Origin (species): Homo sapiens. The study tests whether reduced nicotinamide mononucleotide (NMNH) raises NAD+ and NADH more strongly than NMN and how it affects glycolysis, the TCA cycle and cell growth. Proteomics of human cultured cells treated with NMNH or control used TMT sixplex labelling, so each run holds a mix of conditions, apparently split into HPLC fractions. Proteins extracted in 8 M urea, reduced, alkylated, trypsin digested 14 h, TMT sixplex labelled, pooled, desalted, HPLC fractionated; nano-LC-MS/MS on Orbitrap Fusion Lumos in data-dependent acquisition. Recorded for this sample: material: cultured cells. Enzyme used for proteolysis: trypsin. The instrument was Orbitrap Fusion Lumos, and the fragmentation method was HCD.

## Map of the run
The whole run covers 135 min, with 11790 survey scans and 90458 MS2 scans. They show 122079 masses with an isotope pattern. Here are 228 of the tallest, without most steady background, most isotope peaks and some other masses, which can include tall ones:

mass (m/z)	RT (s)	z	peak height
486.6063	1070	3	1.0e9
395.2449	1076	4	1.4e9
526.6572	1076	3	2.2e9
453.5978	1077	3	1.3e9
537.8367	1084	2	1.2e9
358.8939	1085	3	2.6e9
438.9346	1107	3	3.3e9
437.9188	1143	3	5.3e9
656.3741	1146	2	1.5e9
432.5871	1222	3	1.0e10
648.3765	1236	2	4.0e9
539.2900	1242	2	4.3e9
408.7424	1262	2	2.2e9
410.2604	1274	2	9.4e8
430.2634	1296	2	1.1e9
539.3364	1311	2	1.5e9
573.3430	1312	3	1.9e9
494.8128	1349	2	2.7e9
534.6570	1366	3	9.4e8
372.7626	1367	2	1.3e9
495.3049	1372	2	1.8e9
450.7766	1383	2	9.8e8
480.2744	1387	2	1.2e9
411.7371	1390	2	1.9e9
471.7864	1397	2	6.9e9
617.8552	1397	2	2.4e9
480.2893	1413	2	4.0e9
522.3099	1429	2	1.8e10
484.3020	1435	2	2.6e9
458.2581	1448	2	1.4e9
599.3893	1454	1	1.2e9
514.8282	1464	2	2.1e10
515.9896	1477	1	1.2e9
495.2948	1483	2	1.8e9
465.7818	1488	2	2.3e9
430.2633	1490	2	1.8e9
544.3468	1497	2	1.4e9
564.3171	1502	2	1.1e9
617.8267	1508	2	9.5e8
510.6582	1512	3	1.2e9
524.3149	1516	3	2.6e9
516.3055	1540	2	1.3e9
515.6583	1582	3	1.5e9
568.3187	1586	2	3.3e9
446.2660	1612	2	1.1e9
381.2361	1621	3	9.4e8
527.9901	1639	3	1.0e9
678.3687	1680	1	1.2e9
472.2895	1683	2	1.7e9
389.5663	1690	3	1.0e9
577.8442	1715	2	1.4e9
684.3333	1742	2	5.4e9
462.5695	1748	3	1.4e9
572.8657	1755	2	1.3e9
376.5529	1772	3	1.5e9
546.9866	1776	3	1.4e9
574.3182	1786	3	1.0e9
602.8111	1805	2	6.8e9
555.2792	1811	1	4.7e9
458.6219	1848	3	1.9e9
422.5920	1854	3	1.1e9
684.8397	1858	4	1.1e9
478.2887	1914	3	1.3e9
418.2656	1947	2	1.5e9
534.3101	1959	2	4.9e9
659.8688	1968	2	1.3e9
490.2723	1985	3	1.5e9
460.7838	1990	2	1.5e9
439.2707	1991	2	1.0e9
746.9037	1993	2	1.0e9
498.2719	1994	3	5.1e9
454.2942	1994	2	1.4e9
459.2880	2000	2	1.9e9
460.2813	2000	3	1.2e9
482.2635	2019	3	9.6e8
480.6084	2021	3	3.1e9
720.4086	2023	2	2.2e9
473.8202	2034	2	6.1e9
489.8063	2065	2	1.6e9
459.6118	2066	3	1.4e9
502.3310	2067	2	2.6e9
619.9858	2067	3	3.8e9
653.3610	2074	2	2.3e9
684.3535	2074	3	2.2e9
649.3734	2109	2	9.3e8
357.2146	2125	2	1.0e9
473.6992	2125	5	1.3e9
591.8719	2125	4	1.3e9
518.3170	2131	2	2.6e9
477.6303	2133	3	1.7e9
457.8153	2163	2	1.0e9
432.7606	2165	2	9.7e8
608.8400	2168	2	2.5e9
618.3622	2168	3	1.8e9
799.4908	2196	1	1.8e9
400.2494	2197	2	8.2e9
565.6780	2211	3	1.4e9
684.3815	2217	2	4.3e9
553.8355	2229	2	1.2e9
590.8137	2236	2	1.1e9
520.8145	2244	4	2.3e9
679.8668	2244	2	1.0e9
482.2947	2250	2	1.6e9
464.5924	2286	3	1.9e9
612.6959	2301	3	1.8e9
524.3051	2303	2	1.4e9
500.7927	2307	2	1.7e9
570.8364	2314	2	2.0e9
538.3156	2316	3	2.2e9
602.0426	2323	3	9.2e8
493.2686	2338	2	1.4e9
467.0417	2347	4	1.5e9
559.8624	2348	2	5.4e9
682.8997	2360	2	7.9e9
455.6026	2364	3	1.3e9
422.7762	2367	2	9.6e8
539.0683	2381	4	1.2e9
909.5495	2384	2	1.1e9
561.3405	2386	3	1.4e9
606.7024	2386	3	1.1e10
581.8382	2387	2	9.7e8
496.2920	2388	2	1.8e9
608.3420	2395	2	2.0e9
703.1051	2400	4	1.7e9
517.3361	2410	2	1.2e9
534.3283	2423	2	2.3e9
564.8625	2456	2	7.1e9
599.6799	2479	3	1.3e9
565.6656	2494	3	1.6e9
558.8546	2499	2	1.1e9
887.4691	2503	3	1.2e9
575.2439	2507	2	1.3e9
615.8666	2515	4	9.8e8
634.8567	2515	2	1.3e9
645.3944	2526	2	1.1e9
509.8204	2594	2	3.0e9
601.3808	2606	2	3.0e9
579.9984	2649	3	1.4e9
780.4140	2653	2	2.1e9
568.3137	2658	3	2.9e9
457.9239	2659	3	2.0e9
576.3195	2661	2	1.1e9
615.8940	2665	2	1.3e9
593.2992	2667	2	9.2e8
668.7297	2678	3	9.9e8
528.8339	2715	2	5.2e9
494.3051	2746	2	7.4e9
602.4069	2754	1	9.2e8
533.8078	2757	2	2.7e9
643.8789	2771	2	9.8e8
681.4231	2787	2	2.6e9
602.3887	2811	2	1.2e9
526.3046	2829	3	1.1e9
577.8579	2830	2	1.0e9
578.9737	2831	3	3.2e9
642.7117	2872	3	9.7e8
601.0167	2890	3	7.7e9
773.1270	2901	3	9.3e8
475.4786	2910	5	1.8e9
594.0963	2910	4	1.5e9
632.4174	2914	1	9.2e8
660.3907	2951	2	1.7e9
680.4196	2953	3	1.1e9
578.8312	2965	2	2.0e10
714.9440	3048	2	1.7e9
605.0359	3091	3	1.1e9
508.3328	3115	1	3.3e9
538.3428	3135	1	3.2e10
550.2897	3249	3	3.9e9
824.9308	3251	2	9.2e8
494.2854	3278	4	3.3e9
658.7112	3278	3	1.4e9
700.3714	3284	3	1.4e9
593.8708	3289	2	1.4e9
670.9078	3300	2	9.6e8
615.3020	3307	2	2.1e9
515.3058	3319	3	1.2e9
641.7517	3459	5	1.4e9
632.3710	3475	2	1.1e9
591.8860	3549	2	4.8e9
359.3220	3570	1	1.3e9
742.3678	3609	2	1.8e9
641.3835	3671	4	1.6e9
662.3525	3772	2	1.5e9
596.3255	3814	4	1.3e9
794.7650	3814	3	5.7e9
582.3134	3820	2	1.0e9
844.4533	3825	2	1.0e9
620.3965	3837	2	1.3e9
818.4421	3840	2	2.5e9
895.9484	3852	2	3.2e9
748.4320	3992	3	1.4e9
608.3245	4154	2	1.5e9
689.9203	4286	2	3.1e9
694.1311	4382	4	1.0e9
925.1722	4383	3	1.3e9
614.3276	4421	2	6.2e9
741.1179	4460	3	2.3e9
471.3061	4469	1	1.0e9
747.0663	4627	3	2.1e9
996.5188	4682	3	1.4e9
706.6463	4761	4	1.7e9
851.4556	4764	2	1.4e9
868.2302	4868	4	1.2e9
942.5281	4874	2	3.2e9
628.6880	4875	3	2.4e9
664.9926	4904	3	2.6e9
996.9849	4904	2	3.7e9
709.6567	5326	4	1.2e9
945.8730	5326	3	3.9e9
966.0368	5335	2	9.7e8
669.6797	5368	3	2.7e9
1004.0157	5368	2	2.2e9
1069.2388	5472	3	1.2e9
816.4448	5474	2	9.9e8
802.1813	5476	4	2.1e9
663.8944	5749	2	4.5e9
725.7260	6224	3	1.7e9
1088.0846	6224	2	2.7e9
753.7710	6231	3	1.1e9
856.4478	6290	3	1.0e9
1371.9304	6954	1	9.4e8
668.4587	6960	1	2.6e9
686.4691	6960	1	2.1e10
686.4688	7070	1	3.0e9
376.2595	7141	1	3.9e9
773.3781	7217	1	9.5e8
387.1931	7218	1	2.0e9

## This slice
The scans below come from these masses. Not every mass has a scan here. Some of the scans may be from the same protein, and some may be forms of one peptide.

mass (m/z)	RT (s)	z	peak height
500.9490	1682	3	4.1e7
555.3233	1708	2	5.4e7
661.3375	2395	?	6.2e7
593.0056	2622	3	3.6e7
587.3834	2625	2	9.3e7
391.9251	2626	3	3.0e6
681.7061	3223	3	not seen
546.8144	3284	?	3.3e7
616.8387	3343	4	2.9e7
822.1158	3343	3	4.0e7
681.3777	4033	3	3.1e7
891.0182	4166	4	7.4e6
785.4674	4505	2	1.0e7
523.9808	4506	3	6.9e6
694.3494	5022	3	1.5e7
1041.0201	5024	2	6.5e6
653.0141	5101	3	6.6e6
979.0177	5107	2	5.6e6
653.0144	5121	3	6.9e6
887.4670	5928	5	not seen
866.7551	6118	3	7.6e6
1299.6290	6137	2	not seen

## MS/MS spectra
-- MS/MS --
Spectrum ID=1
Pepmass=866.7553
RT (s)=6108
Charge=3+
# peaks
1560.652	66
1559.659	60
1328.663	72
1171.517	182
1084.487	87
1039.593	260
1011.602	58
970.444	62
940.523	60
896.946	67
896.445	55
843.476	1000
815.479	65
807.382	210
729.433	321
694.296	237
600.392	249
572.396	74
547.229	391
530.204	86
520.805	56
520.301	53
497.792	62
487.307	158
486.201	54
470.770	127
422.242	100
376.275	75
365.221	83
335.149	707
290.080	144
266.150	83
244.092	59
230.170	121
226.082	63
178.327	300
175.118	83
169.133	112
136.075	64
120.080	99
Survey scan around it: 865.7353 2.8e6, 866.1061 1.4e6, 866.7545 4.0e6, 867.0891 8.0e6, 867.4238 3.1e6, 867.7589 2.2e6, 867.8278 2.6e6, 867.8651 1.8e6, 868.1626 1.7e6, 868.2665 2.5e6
Top candidate: (tmt)-SLGIENPVC(cam)EVSNYLFPDC(cam)R, probability 0.99
From: Malonyl-CoA-acyl carrier protein transacylase, mitochondrial (MCAT, Q8IVS2)
Fragment annotation:
843.476  b6
335.149  y2
547.229  y4
729.433  b5
1039.593  b8
600.392  b4
694.296  y5
807.382  y6
1171.517  y9
487.307  b3
290.080  int. C(cam)E
230.170  whole tag
120.080  immonium F
1084.487  y8
530.204  y4-NH3
175.118  y1
572.396  a4
1328.663  b10
1560.652  y12 isotope
815.479  a6
136.075  immonium Y
226.082  int. EN-H2O
970.444  y7
940.523  b7
1559.659  y12
244.092  int. EN
1011.602  a8
486.201  int. PVC(cam)E

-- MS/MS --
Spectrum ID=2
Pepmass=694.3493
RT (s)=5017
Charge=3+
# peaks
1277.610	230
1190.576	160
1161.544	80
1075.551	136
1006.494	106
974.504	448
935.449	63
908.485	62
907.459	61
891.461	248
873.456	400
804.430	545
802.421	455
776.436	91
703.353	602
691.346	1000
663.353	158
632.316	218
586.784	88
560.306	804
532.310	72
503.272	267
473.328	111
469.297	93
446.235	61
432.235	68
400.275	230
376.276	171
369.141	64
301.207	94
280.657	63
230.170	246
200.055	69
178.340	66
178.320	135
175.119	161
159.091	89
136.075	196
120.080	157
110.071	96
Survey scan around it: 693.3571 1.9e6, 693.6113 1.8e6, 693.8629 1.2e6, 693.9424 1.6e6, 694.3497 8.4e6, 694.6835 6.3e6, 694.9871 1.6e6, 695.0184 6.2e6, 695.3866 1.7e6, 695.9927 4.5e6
Top candidate: (tmt)-AVC(cam)MLSN(deam)TTAVAEAWAR, probability 0.99
From: Tubulin alpha-1C chain (TUBA1C, Q9BQE3)
Fragment annotation:
691.346  b4
560.306  b3
703.353  y6
804.430  b5
802.421  y7
974.504  y9
873.456  y8
503.272  y4
891.461  b6
230.170  whole tag
400.275  b2
1277.610  y12
632.316  y5
175.119  y1
1190.576  y11
663.353  a4
1075.551  y10
1006.494  b7
301.207  b1
776.436  a5
159.091  immonium W
586.784  y11-H2O^2
532.310  a3
432.235  y3

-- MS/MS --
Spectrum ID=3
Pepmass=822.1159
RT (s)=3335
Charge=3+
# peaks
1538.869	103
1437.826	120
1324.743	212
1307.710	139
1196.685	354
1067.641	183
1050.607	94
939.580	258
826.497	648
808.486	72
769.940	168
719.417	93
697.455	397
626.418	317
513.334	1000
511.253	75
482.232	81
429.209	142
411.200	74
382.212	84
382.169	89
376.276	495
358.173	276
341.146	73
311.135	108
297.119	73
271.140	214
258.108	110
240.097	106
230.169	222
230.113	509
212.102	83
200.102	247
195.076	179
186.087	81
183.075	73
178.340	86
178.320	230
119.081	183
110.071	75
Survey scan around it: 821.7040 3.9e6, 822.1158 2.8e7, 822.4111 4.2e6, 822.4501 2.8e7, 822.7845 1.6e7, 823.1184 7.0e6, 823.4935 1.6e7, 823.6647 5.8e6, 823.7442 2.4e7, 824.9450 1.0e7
Top candidate: TQQAAQANITLQEQIEAIHK(tmt), probability 0.99
From: Splicing factor 3A subunit 1 (SF3A1, Q15459)
Fragment annotation:
513.334  y2
826.497  y5
230.113  b2
376.276  y1
697.455  y4
1196.685  y8
626.418  y3
358.173  b3
939.580  y6
200.102  int. QA
230.169  whole tag
271.140  int. QAA
1324.743  y9
1067.641  y7
769.940  y11^2
429.209  b4
1307.710  y9-NH3
1437.826  y10
258.108  int. QE
240.097  int. QE-H2O
1538.869  y11
1050.607  y7-NH3
719.417  y10^2
212.102  b2-H2O
482.232  b5-H2O
186.087  int. AN
110.071  immonium H
411.200  b4-H2O
341.146  b3-NH3
808.486  y5-H2O

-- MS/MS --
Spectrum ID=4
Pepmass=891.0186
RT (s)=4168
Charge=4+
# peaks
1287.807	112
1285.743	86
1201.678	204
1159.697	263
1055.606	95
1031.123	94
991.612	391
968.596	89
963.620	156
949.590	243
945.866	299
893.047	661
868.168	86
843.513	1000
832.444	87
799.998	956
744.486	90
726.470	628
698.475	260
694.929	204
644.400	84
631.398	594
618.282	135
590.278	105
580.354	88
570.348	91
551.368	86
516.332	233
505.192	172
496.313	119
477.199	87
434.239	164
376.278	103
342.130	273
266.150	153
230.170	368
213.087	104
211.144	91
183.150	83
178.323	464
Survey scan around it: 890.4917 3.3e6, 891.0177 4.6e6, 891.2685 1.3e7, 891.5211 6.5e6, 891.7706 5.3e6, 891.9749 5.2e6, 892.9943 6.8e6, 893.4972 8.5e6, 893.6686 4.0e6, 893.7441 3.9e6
Top candidate: ASK(tmt)PLPPAPAPDEYLVSPITGEK(tmt)IPASK(tmt), probability 0.99
From: Splicing factor 3A subunit 1 (SF3A1, Q15459)
Fragment annotation:
843.513  y12^2
799.998  y11^2
893.047  y13^2
726.470  b5
631.398  y4
991.612  b8
230.170  whole tag
945.866  y23^3
342.130  int. PDE
1159.697  b10
698.475  a5
949.590  y14^2
516.332  b3
694.929  y9^2
1201.678  y18^2
505.192  int. PDEY
434.239  int. PPAPA
963.620  a8
266.150  int. PPA
496.313  b8^2
1287.807  y8
213.087  int. PD
376.278  y1
1031.123  y15^2
211.144  int. PL
744.486  y5
580.354  b10^2
832.444  b14^2
1285.743  y20^2
551.368  y6^2
644.400  y8^2
183.150  int. PL-CO

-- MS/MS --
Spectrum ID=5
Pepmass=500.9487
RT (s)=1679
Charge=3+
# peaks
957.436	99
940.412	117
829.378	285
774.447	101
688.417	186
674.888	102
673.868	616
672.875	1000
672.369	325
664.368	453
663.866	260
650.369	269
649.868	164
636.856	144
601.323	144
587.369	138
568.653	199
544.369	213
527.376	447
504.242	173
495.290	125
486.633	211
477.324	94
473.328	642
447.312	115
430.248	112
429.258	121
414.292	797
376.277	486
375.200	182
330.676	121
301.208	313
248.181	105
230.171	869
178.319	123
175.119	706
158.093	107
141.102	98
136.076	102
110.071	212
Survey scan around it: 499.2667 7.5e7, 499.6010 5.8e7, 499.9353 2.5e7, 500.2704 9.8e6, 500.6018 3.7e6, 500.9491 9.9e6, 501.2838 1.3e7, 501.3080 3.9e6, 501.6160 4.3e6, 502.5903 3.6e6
Top candidate: (tmt)-ALLQGEREAER, probability 0.99
From: Pleckstrin homology-like domain family B member 1 (PHLDB1, Q86UU1)
Fragment annotation:
230.171  whole tag
414.292  b2
175.119  y1
527.376  b3
301.208  b1
829.378  y7-NH3
663.866  b10^2
375.200  y3
504.242  y4
330.676  y5^2
158.093  y1-NH3
957.436  y8-NH3

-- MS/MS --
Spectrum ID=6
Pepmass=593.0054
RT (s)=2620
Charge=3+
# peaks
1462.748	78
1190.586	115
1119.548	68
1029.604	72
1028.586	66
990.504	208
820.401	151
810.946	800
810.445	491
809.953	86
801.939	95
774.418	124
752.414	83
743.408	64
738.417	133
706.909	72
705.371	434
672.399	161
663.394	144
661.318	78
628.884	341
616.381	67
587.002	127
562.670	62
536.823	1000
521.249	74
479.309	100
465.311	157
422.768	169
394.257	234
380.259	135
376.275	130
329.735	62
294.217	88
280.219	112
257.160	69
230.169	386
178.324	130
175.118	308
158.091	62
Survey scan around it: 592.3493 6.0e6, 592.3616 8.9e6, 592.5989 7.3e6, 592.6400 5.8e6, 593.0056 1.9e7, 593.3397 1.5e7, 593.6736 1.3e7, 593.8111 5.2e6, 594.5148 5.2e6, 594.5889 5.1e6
Top candidate: (tmt)-K(tmt)AEGLDLASC(cam)VR, probability 0.99
From: ATP-dependent RNA helicase DDX55 (DDX55, Q8NHQ9)
Fragment annotation:
536.823  b6^2
705.371  y6
230.169  whole tag
628.884  b8^2
175.118  y1
394.257  b3^2
990.504  y9
422.768  b4^2
672.399  b9^2
820.401  y7
663.394  b9-H2O^2
587.002  parent-H2O^3
1190.586  y11
479.309  b5^2
294.217  b1^2
752.414  b10^2
521.249  y4
257.160  y2-NH3
1119.548  y10
743.408  b10-H2O^2
329.735  b2^2
158.091  y1-NH3

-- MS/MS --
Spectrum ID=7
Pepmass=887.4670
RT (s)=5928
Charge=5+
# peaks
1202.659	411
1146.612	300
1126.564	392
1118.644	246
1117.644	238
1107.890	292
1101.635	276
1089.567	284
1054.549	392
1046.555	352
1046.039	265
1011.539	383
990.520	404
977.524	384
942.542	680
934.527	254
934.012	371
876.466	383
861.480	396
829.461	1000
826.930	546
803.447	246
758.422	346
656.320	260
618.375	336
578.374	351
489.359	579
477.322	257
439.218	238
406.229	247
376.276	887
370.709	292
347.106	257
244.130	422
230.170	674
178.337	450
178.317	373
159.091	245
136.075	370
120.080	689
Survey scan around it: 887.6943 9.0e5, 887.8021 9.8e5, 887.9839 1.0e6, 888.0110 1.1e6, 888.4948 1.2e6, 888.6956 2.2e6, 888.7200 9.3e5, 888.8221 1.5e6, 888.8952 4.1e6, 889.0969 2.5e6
Top candidate: (tmt)-AQELSALLGC(cam)EVDADQVILSHSPMK(tmt)LFSEYHEK(tmt) via the M+1 peak, probability 0.85; something unlisted, probability 0.15
From: Haloacid dehalogenase-like hydrolase domain-containing 5 (HDHD5, Q9BXW7)
Fragment annotation:
829.461  b6
376.276  y1
120.080  immonium F
942.542  b7
230.170  whole tag
1202.659  y16^2
1126.564  y25^3
977.524  y12^2
934.012  y11^2
136.075  immonium Y
758.422  b5
1089.567  y14^2

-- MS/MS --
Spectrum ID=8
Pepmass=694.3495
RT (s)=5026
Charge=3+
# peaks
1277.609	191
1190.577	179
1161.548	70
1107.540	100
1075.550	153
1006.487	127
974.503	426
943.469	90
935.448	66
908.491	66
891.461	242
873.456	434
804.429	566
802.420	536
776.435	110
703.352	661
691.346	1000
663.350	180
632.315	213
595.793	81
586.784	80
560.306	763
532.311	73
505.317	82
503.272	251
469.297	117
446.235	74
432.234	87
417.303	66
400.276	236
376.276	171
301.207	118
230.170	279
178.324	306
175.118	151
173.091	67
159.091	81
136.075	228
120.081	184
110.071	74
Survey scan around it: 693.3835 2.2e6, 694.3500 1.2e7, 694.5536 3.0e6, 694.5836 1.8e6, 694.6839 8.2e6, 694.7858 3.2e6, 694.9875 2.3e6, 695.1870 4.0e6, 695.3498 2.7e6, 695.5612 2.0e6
Same precursor as scan 2 and at about the same time. Recurring here: that scan's y5, y6, y7, y8, y9, y10, y11 and y12.
Top candidate: (tmt)-AVC(cam)MLSN(deam)TTAVAEAWAR, probability 0.99
From: Tubulin alpha-1C chain (TUBA1C, Q9BQE3)
Fragment annotation:
691.346  b4
560.306  b3
703.352  y6
804.429  b5
802.420  y7
873.456  y8
974.503  y9
230.170  whole tag
503.272  y4
891.461  b6
400.276  b2
632.315  y5
1277.609  y12
663.350  a4
1190.577  y11
1075.550  y10
175.118  y1
1006.487  b7
301.207  b1
776.435  a5
1107.540  b8
432.234  y3
595.793  y11^2
159.091  immonium W
586.784  y11-H2O^2
532.311  a3
173.091  int. TA

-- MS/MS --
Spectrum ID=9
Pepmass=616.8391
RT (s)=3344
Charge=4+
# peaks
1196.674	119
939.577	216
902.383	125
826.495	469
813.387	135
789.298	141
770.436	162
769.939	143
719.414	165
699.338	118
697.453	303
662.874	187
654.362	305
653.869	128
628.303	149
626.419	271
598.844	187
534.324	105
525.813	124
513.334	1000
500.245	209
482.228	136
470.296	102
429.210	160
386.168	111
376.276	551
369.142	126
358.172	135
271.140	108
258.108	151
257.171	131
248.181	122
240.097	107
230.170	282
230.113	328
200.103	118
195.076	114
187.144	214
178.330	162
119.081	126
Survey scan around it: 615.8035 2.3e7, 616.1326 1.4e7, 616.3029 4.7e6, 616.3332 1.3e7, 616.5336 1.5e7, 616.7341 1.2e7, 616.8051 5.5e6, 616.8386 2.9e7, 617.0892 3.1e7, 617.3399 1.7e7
Same neutral mass as scan 3, at another charge and at about the same time. Shared peaks include that scan's y2, y3, y4, y5, y6, y8, y10^2 and y11^2.
Top candidate: TQQAAQANITLQEQIEAIHK(tmt), probability 0.99
From: Splicing factor 3A subunit 1 (SF3A1, Q15459)
Fragment annotation:
513.334  y2
376.276  y1
826.495  y5
230.113  b2
654.362  y9-NH3^2
697.453  y4
230.170  whole tag
626.419  y3
939.577  y6
500.245  b5
662.874  y9^2
598.844  y8^2
719.414  y10^2
770.436  y11^2 isotope
429.210  b4
258.108  int. QE
628.303  b6
769.939  y11^2
482.228  b5-H2O
358.172  b3
813.387  b8
257.171  y2^2
653.869  y9-H2O^2
525.813  y7-NH3^2
1196.674  y8
699.338  b7
200.103  int. QA
386.168  int. QEQ
271.140  int. QAA
240.097  int. QE-H2O
534.324  y7^2
470.296  y6^2

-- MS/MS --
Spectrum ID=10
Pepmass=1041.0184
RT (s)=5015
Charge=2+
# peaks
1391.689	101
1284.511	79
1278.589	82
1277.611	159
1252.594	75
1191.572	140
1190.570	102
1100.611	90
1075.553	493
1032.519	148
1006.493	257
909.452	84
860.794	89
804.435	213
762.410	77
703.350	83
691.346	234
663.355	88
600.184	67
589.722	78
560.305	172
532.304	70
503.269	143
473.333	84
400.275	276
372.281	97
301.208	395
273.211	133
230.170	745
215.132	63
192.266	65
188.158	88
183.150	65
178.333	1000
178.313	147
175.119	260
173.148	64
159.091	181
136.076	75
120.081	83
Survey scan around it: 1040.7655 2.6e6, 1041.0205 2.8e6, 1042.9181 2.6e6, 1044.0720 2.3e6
Same neutral mass as scan 2, in a different charge state and at about the same time. Recurring here: scan 2's b5, b7, y1, y4, y6, y10, y11 and y12.
Top candidate: (tmt)-AVC(cam)MLSN(deam)TTAVAEAWAR, probability 0.99
From: Tubulin alpha-1C chain (TUBA1C, Q9BQE3)
Fragment annotation:
230.170  whole tag
1075.553  y10
301.208  b1
400.275  b2
175.119  y1
1006.493  b7
691.346  b4
804.435  b5
159.091  immonium W
560.305  b3
1277.611  y12
1032.519  parent-NH3^2
503.269  y4
1191.572  y11 isotope
273.211  a1
1190.570  y11
372.281  a2
663.355  a4
703.350  y6
532.304  a3

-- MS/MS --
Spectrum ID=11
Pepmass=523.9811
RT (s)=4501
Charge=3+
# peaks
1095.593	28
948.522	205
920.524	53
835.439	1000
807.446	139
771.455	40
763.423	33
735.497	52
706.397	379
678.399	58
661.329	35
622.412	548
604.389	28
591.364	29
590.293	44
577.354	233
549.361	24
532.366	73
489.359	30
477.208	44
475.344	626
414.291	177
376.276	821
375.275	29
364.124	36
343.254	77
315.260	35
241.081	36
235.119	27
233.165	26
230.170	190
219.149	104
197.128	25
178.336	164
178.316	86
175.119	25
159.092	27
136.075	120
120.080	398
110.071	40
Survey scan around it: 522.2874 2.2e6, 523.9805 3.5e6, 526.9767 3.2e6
Top candidate: (tmt)-IAYEEIFVK(tmt), probability 0.99
From: Tissue factor pathway inhibitor (TFPI, P10646)
Fragment annotation:
835.439  b5
376.276  y1
475.344  y2
622.412  y3
120.080  immonium F
706.397  b4
577.354  b3
948.522  b6
230.170  whole tag
414.291  b2
807.446  a5
136.075  immonium Y
343.254  b1
678.399  a4
920.524  a6
735.497  y4
315.260  a1
1095.593  b7
549.361  a3

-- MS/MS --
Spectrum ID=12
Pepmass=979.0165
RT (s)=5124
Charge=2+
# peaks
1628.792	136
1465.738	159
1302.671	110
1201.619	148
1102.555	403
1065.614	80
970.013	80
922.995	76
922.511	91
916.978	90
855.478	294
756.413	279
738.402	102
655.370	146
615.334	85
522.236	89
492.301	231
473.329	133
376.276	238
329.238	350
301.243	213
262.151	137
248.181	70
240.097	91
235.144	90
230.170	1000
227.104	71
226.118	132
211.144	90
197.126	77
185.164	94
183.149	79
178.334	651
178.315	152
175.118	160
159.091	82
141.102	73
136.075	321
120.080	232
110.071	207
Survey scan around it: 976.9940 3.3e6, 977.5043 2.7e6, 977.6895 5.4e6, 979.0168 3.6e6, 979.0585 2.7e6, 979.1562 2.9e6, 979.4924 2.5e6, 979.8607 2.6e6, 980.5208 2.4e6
Top candidate: (tmt)-VYYTVPLIQEMESR, probability 0.99
From: Protein NipSnap homolog 2 (NIPSNAP2, O75323)
Fragment annotation:
230.170  whole tag
1102.555  y9
329.238  b1
136.075  immonium Y
855.478  b5
756.413  b4
492.301  b2
301.243  a1
175.118  y1
1465.738  y12
1201.619  y10
655.370  b3
262.151  y2
1628.792  y13
1302.671  y11
738.402  b4-H2O
211.144  int. PL
522.236  y4
1065.614  b7
970.013  parent-H2O^2
183.149  int. PL-CO
197.126  int. VP

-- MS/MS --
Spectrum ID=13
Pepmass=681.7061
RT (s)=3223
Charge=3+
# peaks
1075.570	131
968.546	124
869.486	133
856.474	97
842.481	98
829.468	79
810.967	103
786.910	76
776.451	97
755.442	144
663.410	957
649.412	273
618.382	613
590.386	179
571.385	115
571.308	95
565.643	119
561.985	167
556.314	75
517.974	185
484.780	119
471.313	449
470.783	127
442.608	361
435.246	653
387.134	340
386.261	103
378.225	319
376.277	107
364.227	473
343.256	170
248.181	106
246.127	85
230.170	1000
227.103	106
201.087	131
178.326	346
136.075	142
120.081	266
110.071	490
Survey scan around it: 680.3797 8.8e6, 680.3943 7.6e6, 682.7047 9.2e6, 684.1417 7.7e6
Top candidate: (tmt)-LQFHNVK(tmt)PEC(cam)LEA, probability 0.99
From: Protein NipSnap homolog 2 (NIPSNAP2, O75323)
Fragment annotation:
230.170  whole tag
663.410  b7^2
435.246  b5^2
618.382  b3
110.071  immonium H
471.313  b2
387.134  int. PEC(cam)
378.225  b4^2
120.081  immonium F
590.386  a3
343.256  b1
755.442  b4
869.486  b5
1075.570  y7
201.087  y2-H2O
968.546  b6
484.780  b6^2
227.103  int. PE
856.474  b10^2
776.451  b9^2
786.910  y11^2

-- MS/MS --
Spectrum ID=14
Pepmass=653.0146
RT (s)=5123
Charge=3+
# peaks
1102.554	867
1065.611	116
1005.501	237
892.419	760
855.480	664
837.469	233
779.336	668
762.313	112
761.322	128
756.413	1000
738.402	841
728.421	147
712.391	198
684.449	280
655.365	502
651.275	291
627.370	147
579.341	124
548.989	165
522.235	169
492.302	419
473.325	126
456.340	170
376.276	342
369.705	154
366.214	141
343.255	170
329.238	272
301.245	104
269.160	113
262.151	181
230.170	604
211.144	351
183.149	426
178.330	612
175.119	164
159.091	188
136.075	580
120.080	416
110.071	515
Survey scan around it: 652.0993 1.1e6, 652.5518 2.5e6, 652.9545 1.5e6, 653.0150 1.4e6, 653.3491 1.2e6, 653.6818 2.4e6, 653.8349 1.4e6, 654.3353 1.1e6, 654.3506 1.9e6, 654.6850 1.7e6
The same neutral mass as scan 12, at another charge and at about the same time. The peaks in common include that scan's b3, b4, b5, b7, y1, y2, y4 and y9.
Top candidate: (tmt)-VYYTVPLIQEMESR, probability 0.99
From: Protein NipSnap homolog 2 (NIPSNAP2, O75323)
Fragment annotation:
756.413  b4
1102.554  y9
738.402  b4-H2O
892.419  y7
779.336  y6
855.480  b5
230.170  whole tag
136.075  immonium Y
655.365  b3
183.149  int. PL-CO
492.302  b2
211.144  int. PL
651.275  y5
329.238  b1
1005.501  y8
837.469  b5-H2O
262.151  y2
522.235  y4
175.119  y1
627.370  a3
728.421  a4
761.322  y6-H2O
1065.611  b7
762.313  y6-NH3
301.245  a1

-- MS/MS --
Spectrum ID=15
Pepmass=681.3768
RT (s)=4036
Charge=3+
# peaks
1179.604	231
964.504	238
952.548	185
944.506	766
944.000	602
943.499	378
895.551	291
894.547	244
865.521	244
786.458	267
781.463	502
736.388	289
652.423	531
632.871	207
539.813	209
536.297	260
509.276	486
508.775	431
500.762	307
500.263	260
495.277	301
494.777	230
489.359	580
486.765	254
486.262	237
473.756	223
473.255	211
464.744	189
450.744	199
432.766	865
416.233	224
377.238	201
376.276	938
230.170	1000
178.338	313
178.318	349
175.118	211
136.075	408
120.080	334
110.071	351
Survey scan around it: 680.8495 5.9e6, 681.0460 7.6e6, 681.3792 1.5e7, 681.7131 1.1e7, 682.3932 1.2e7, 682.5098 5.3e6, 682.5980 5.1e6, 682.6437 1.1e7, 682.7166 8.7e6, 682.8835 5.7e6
Top candidate: (tmt)-FVMEVEVDGQK(tmt)FR, probability 0.90
From: Spermatid perinuclear RNA-binding protein (STRBP, Q96SI9)
Fragment annotation:
230.170  whole tag
432.766  y5^2
120.080  immonium F
736.388  b4
964.504  b6
175.118  y1
539.813  y7^2
377.238  b1

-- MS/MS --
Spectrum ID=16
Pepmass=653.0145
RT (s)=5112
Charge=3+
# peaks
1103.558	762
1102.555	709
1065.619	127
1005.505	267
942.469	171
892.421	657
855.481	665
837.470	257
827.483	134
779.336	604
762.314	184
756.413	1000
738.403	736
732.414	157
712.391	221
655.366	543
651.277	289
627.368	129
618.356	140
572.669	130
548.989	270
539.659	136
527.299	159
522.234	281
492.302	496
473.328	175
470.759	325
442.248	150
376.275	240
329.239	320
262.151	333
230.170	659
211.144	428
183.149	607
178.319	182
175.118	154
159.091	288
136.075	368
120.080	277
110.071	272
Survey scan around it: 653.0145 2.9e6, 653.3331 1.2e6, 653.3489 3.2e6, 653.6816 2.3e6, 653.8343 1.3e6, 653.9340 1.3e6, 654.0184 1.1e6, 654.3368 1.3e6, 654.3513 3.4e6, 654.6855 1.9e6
Same precursor as scan 14 and at about the same time. Recurring here: that scan's y1, y2, y4, y5, y6, y7, y8 and y9.
Top candidate: (tmt)-VYYTVPLIQEMESR, probability 0.99
From: Protein NipSnap homolog 2 (NIPSNAP2, O75323)
Fragment annotation:
756.413  b4
1103.558  y9 isotope
738.403  b4-H2O
1102.555  y9
855.481  b5
230.170  whole tag
892.421  y7
183.149  int. PL-CO
779.336  y6
655.366  b3
492.302  b2
211.144  int. PL
136.075  immonium Y
262.151  y2
329.239  b1
651.277  y5
522.234  y4
1005.505  y8
837.470  b5-H2O
762.314  y6-NH3
175.118  y1
827.483  a5
627.368  a3
1065.619  b7

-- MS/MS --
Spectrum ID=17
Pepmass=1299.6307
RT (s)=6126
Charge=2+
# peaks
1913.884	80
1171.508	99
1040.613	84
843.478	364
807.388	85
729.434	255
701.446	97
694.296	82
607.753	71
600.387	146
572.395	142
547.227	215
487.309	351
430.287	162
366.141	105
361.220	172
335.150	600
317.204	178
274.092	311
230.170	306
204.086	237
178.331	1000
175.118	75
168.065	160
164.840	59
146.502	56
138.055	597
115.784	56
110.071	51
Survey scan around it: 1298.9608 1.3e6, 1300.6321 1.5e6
The same neutral mass as scan 1, in a different charge state and at about the same time. Shared peaks include that scan's b5, b6, y1, y2, y4, y5, y6 and y9.
Top candidate: (tmt)-SLGIENPVC(cam)EVSNYLFPDC(cam)R, probability 0.99
From: Malonyl-CoA-acyl carrier protein transacylase, mitochondrial (MCAT, Q8IVS2)
Fragment annotation:
335.150  y2
843.478  b6
487.309  b3
230.170  whole tag
729.434  b5
547.227  y4
317.204  b1
430.287  b2
600.387  b4
572.395  a4
1171.508  y9
807.388  y6
694.296  y5
175.118  y1

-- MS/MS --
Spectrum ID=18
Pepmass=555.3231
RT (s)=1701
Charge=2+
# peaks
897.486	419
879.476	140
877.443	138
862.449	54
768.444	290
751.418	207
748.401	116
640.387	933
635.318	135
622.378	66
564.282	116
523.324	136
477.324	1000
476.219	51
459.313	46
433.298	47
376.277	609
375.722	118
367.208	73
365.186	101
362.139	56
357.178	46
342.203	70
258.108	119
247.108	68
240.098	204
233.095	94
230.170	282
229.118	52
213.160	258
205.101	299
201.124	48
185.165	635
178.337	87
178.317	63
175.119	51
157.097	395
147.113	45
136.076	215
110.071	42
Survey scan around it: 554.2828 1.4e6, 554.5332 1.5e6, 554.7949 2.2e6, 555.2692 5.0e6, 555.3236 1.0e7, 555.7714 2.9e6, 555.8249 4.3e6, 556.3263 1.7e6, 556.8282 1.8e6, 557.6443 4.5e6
Top candidate: LVEQYTK(tmt), probability 0.99
From: Splicing factor 3A subunit 1 (SF3A1, Q15459)
Fragment annotation:
477.324  y2
640.387  y3
185.165  a2
376.277  y1
897.486  y5
768.444  y4
230.170  whole tag
213.160  b2
136.076  immonium Y
751.418  y4-NH3
240.098  int. EQ-H2O
879.476  y5-H2O
258.108  int. EQ
375.722  y4-H2O^2
342.203  b3
622.378  y3-H2O
229.118  int. VE
201.124  int. VE-CO
459.313  y2-H2O
357.178  int. VEQ

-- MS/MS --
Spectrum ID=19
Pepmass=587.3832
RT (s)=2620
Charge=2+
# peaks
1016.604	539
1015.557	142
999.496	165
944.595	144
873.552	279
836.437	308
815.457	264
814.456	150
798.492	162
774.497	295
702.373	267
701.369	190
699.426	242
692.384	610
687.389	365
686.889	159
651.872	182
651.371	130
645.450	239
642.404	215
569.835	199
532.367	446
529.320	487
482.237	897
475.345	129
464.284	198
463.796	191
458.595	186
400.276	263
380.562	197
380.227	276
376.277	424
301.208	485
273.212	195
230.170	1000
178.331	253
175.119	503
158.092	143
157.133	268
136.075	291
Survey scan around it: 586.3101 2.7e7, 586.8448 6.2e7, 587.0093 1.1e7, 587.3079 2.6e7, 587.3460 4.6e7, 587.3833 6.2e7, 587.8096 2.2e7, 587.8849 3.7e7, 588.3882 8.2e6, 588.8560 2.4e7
Top candidate: (tmt)-AVEIGVK(tmt), probability 0.85; (tmt)-AVELGVK(tmt), probability 0.10
The sequence fits with Ile and with Leu.
From: Deoxyribonuclease TATDN1 (TATDN1, Q6P1N9) (or a close relative)
Fragment annotation (first sequence):
230.170  whole tag
529.320  b3
301.208  b1
532.367  y3
376.277  y1
774.497  y5
400.276  b2
699.426  b5
645.450  y4
642.404  b4
273.212  a1
798.492  b6
475.345  y2
Likely interfering peptide: (tmt)-SFLDSGYR/2 at m/z 587.31, with y1 175.119, y4 482.237, b4 692.384, b6 836.437, b7 999.496

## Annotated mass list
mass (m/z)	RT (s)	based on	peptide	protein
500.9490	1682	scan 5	(tmt)-ALLQGEREAER	PHLDB1
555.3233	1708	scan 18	LVEQYTK(tmt)	SF3A1
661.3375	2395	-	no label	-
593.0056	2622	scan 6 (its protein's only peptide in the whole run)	(tmt)-K(tmt)AEGLDLASC(cam)VR	DDX55 (rests on one peptide)
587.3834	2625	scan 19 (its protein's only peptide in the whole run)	(tmt)-AVEIGVK(tmt)	TATDN1 (or a close relative) (rests on one peptide)
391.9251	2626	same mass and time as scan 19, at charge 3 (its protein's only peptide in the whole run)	(tmt)-AVEIGVK(tmt)	TATDN1 (or a close relative) (rests on one peptide)
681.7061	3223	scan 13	(tmt)-LQFHNVK(tmt)PEC(cam)LEA	NIPSNAP2
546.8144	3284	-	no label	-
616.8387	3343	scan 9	TQQAAQANITLQEQIEAIHK(tmt)	SF3A1
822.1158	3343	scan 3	TQQAAQANITLQEQIEAIHK(tmt)	SF3A1
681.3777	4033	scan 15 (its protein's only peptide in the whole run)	(tmt)-FVMEVEVDGQK(tmt)FR	STRBP (rests on one peptide)
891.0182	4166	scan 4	ASK(tmt)PLPPAPAPDEYLVSPITGEK(tmt)IPASK(tmt)	SF3A1
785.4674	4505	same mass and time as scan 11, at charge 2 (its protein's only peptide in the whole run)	(tmt)-IAYEEIFVK(tmt)	TFPI (rests on one peptide)
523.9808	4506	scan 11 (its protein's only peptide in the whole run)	(tmt)-IAYEEIFVK(tmt)	TFPI (rests on one peptide)
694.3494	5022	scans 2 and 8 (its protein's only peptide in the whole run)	(tmt)-AVC(cam)MLSN(deam)TTAVAEAWAR	TUBA1C (rests on one peptide)
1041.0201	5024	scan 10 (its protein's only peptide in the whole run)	(tmt)-AVC(cam)MLSN(deam)TTAVAEAWAR	TUBA1C (rests on one peptide)
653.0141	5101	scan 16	(tmt)-VYYTVPLIQEMESR	NIPSNAP2
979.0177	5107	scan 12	(tmt)-VYYTVPLIQEMESR	NIPSNAP2
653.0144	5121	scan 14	(tmt)-VYYTVPLIQEMESR	NIPSNAP2
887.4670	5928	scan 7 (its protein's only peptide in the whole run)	(tmt)-AQELSALLGC(cam)EVDADQVILSHSPMK(tmt)LFSEYHEK(tmt) via the M+1 peak	HDHD5 (rests on one peptide)
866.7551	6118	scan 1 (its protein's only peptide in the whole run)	(tmt)-SLGIENPVC(cam)EVSNYLFPDC(cam)R	MCAT (rests on one peptide)
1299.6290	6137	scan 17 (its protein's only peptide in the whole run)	(tmt)-SLGIENPVC(cam)EVSNYLFPDC(cam)R	MCAT (rests on one peptide)

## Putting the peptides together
- Scans 3, 4, 9 and 18: 3 peptides of Splicing factor 3A subunit 1 (SF3A1, Q15459). These scans cover residues 211-217, 397-424 and 512-531 of its 793 residues.
- Scans 12, 13, 14 and 16: 2 peptides of Protein NipSnap homolog 2 (NIPSNAP2, O75323). These scans cover residues 76-88 and 262-275 of its 286 residues.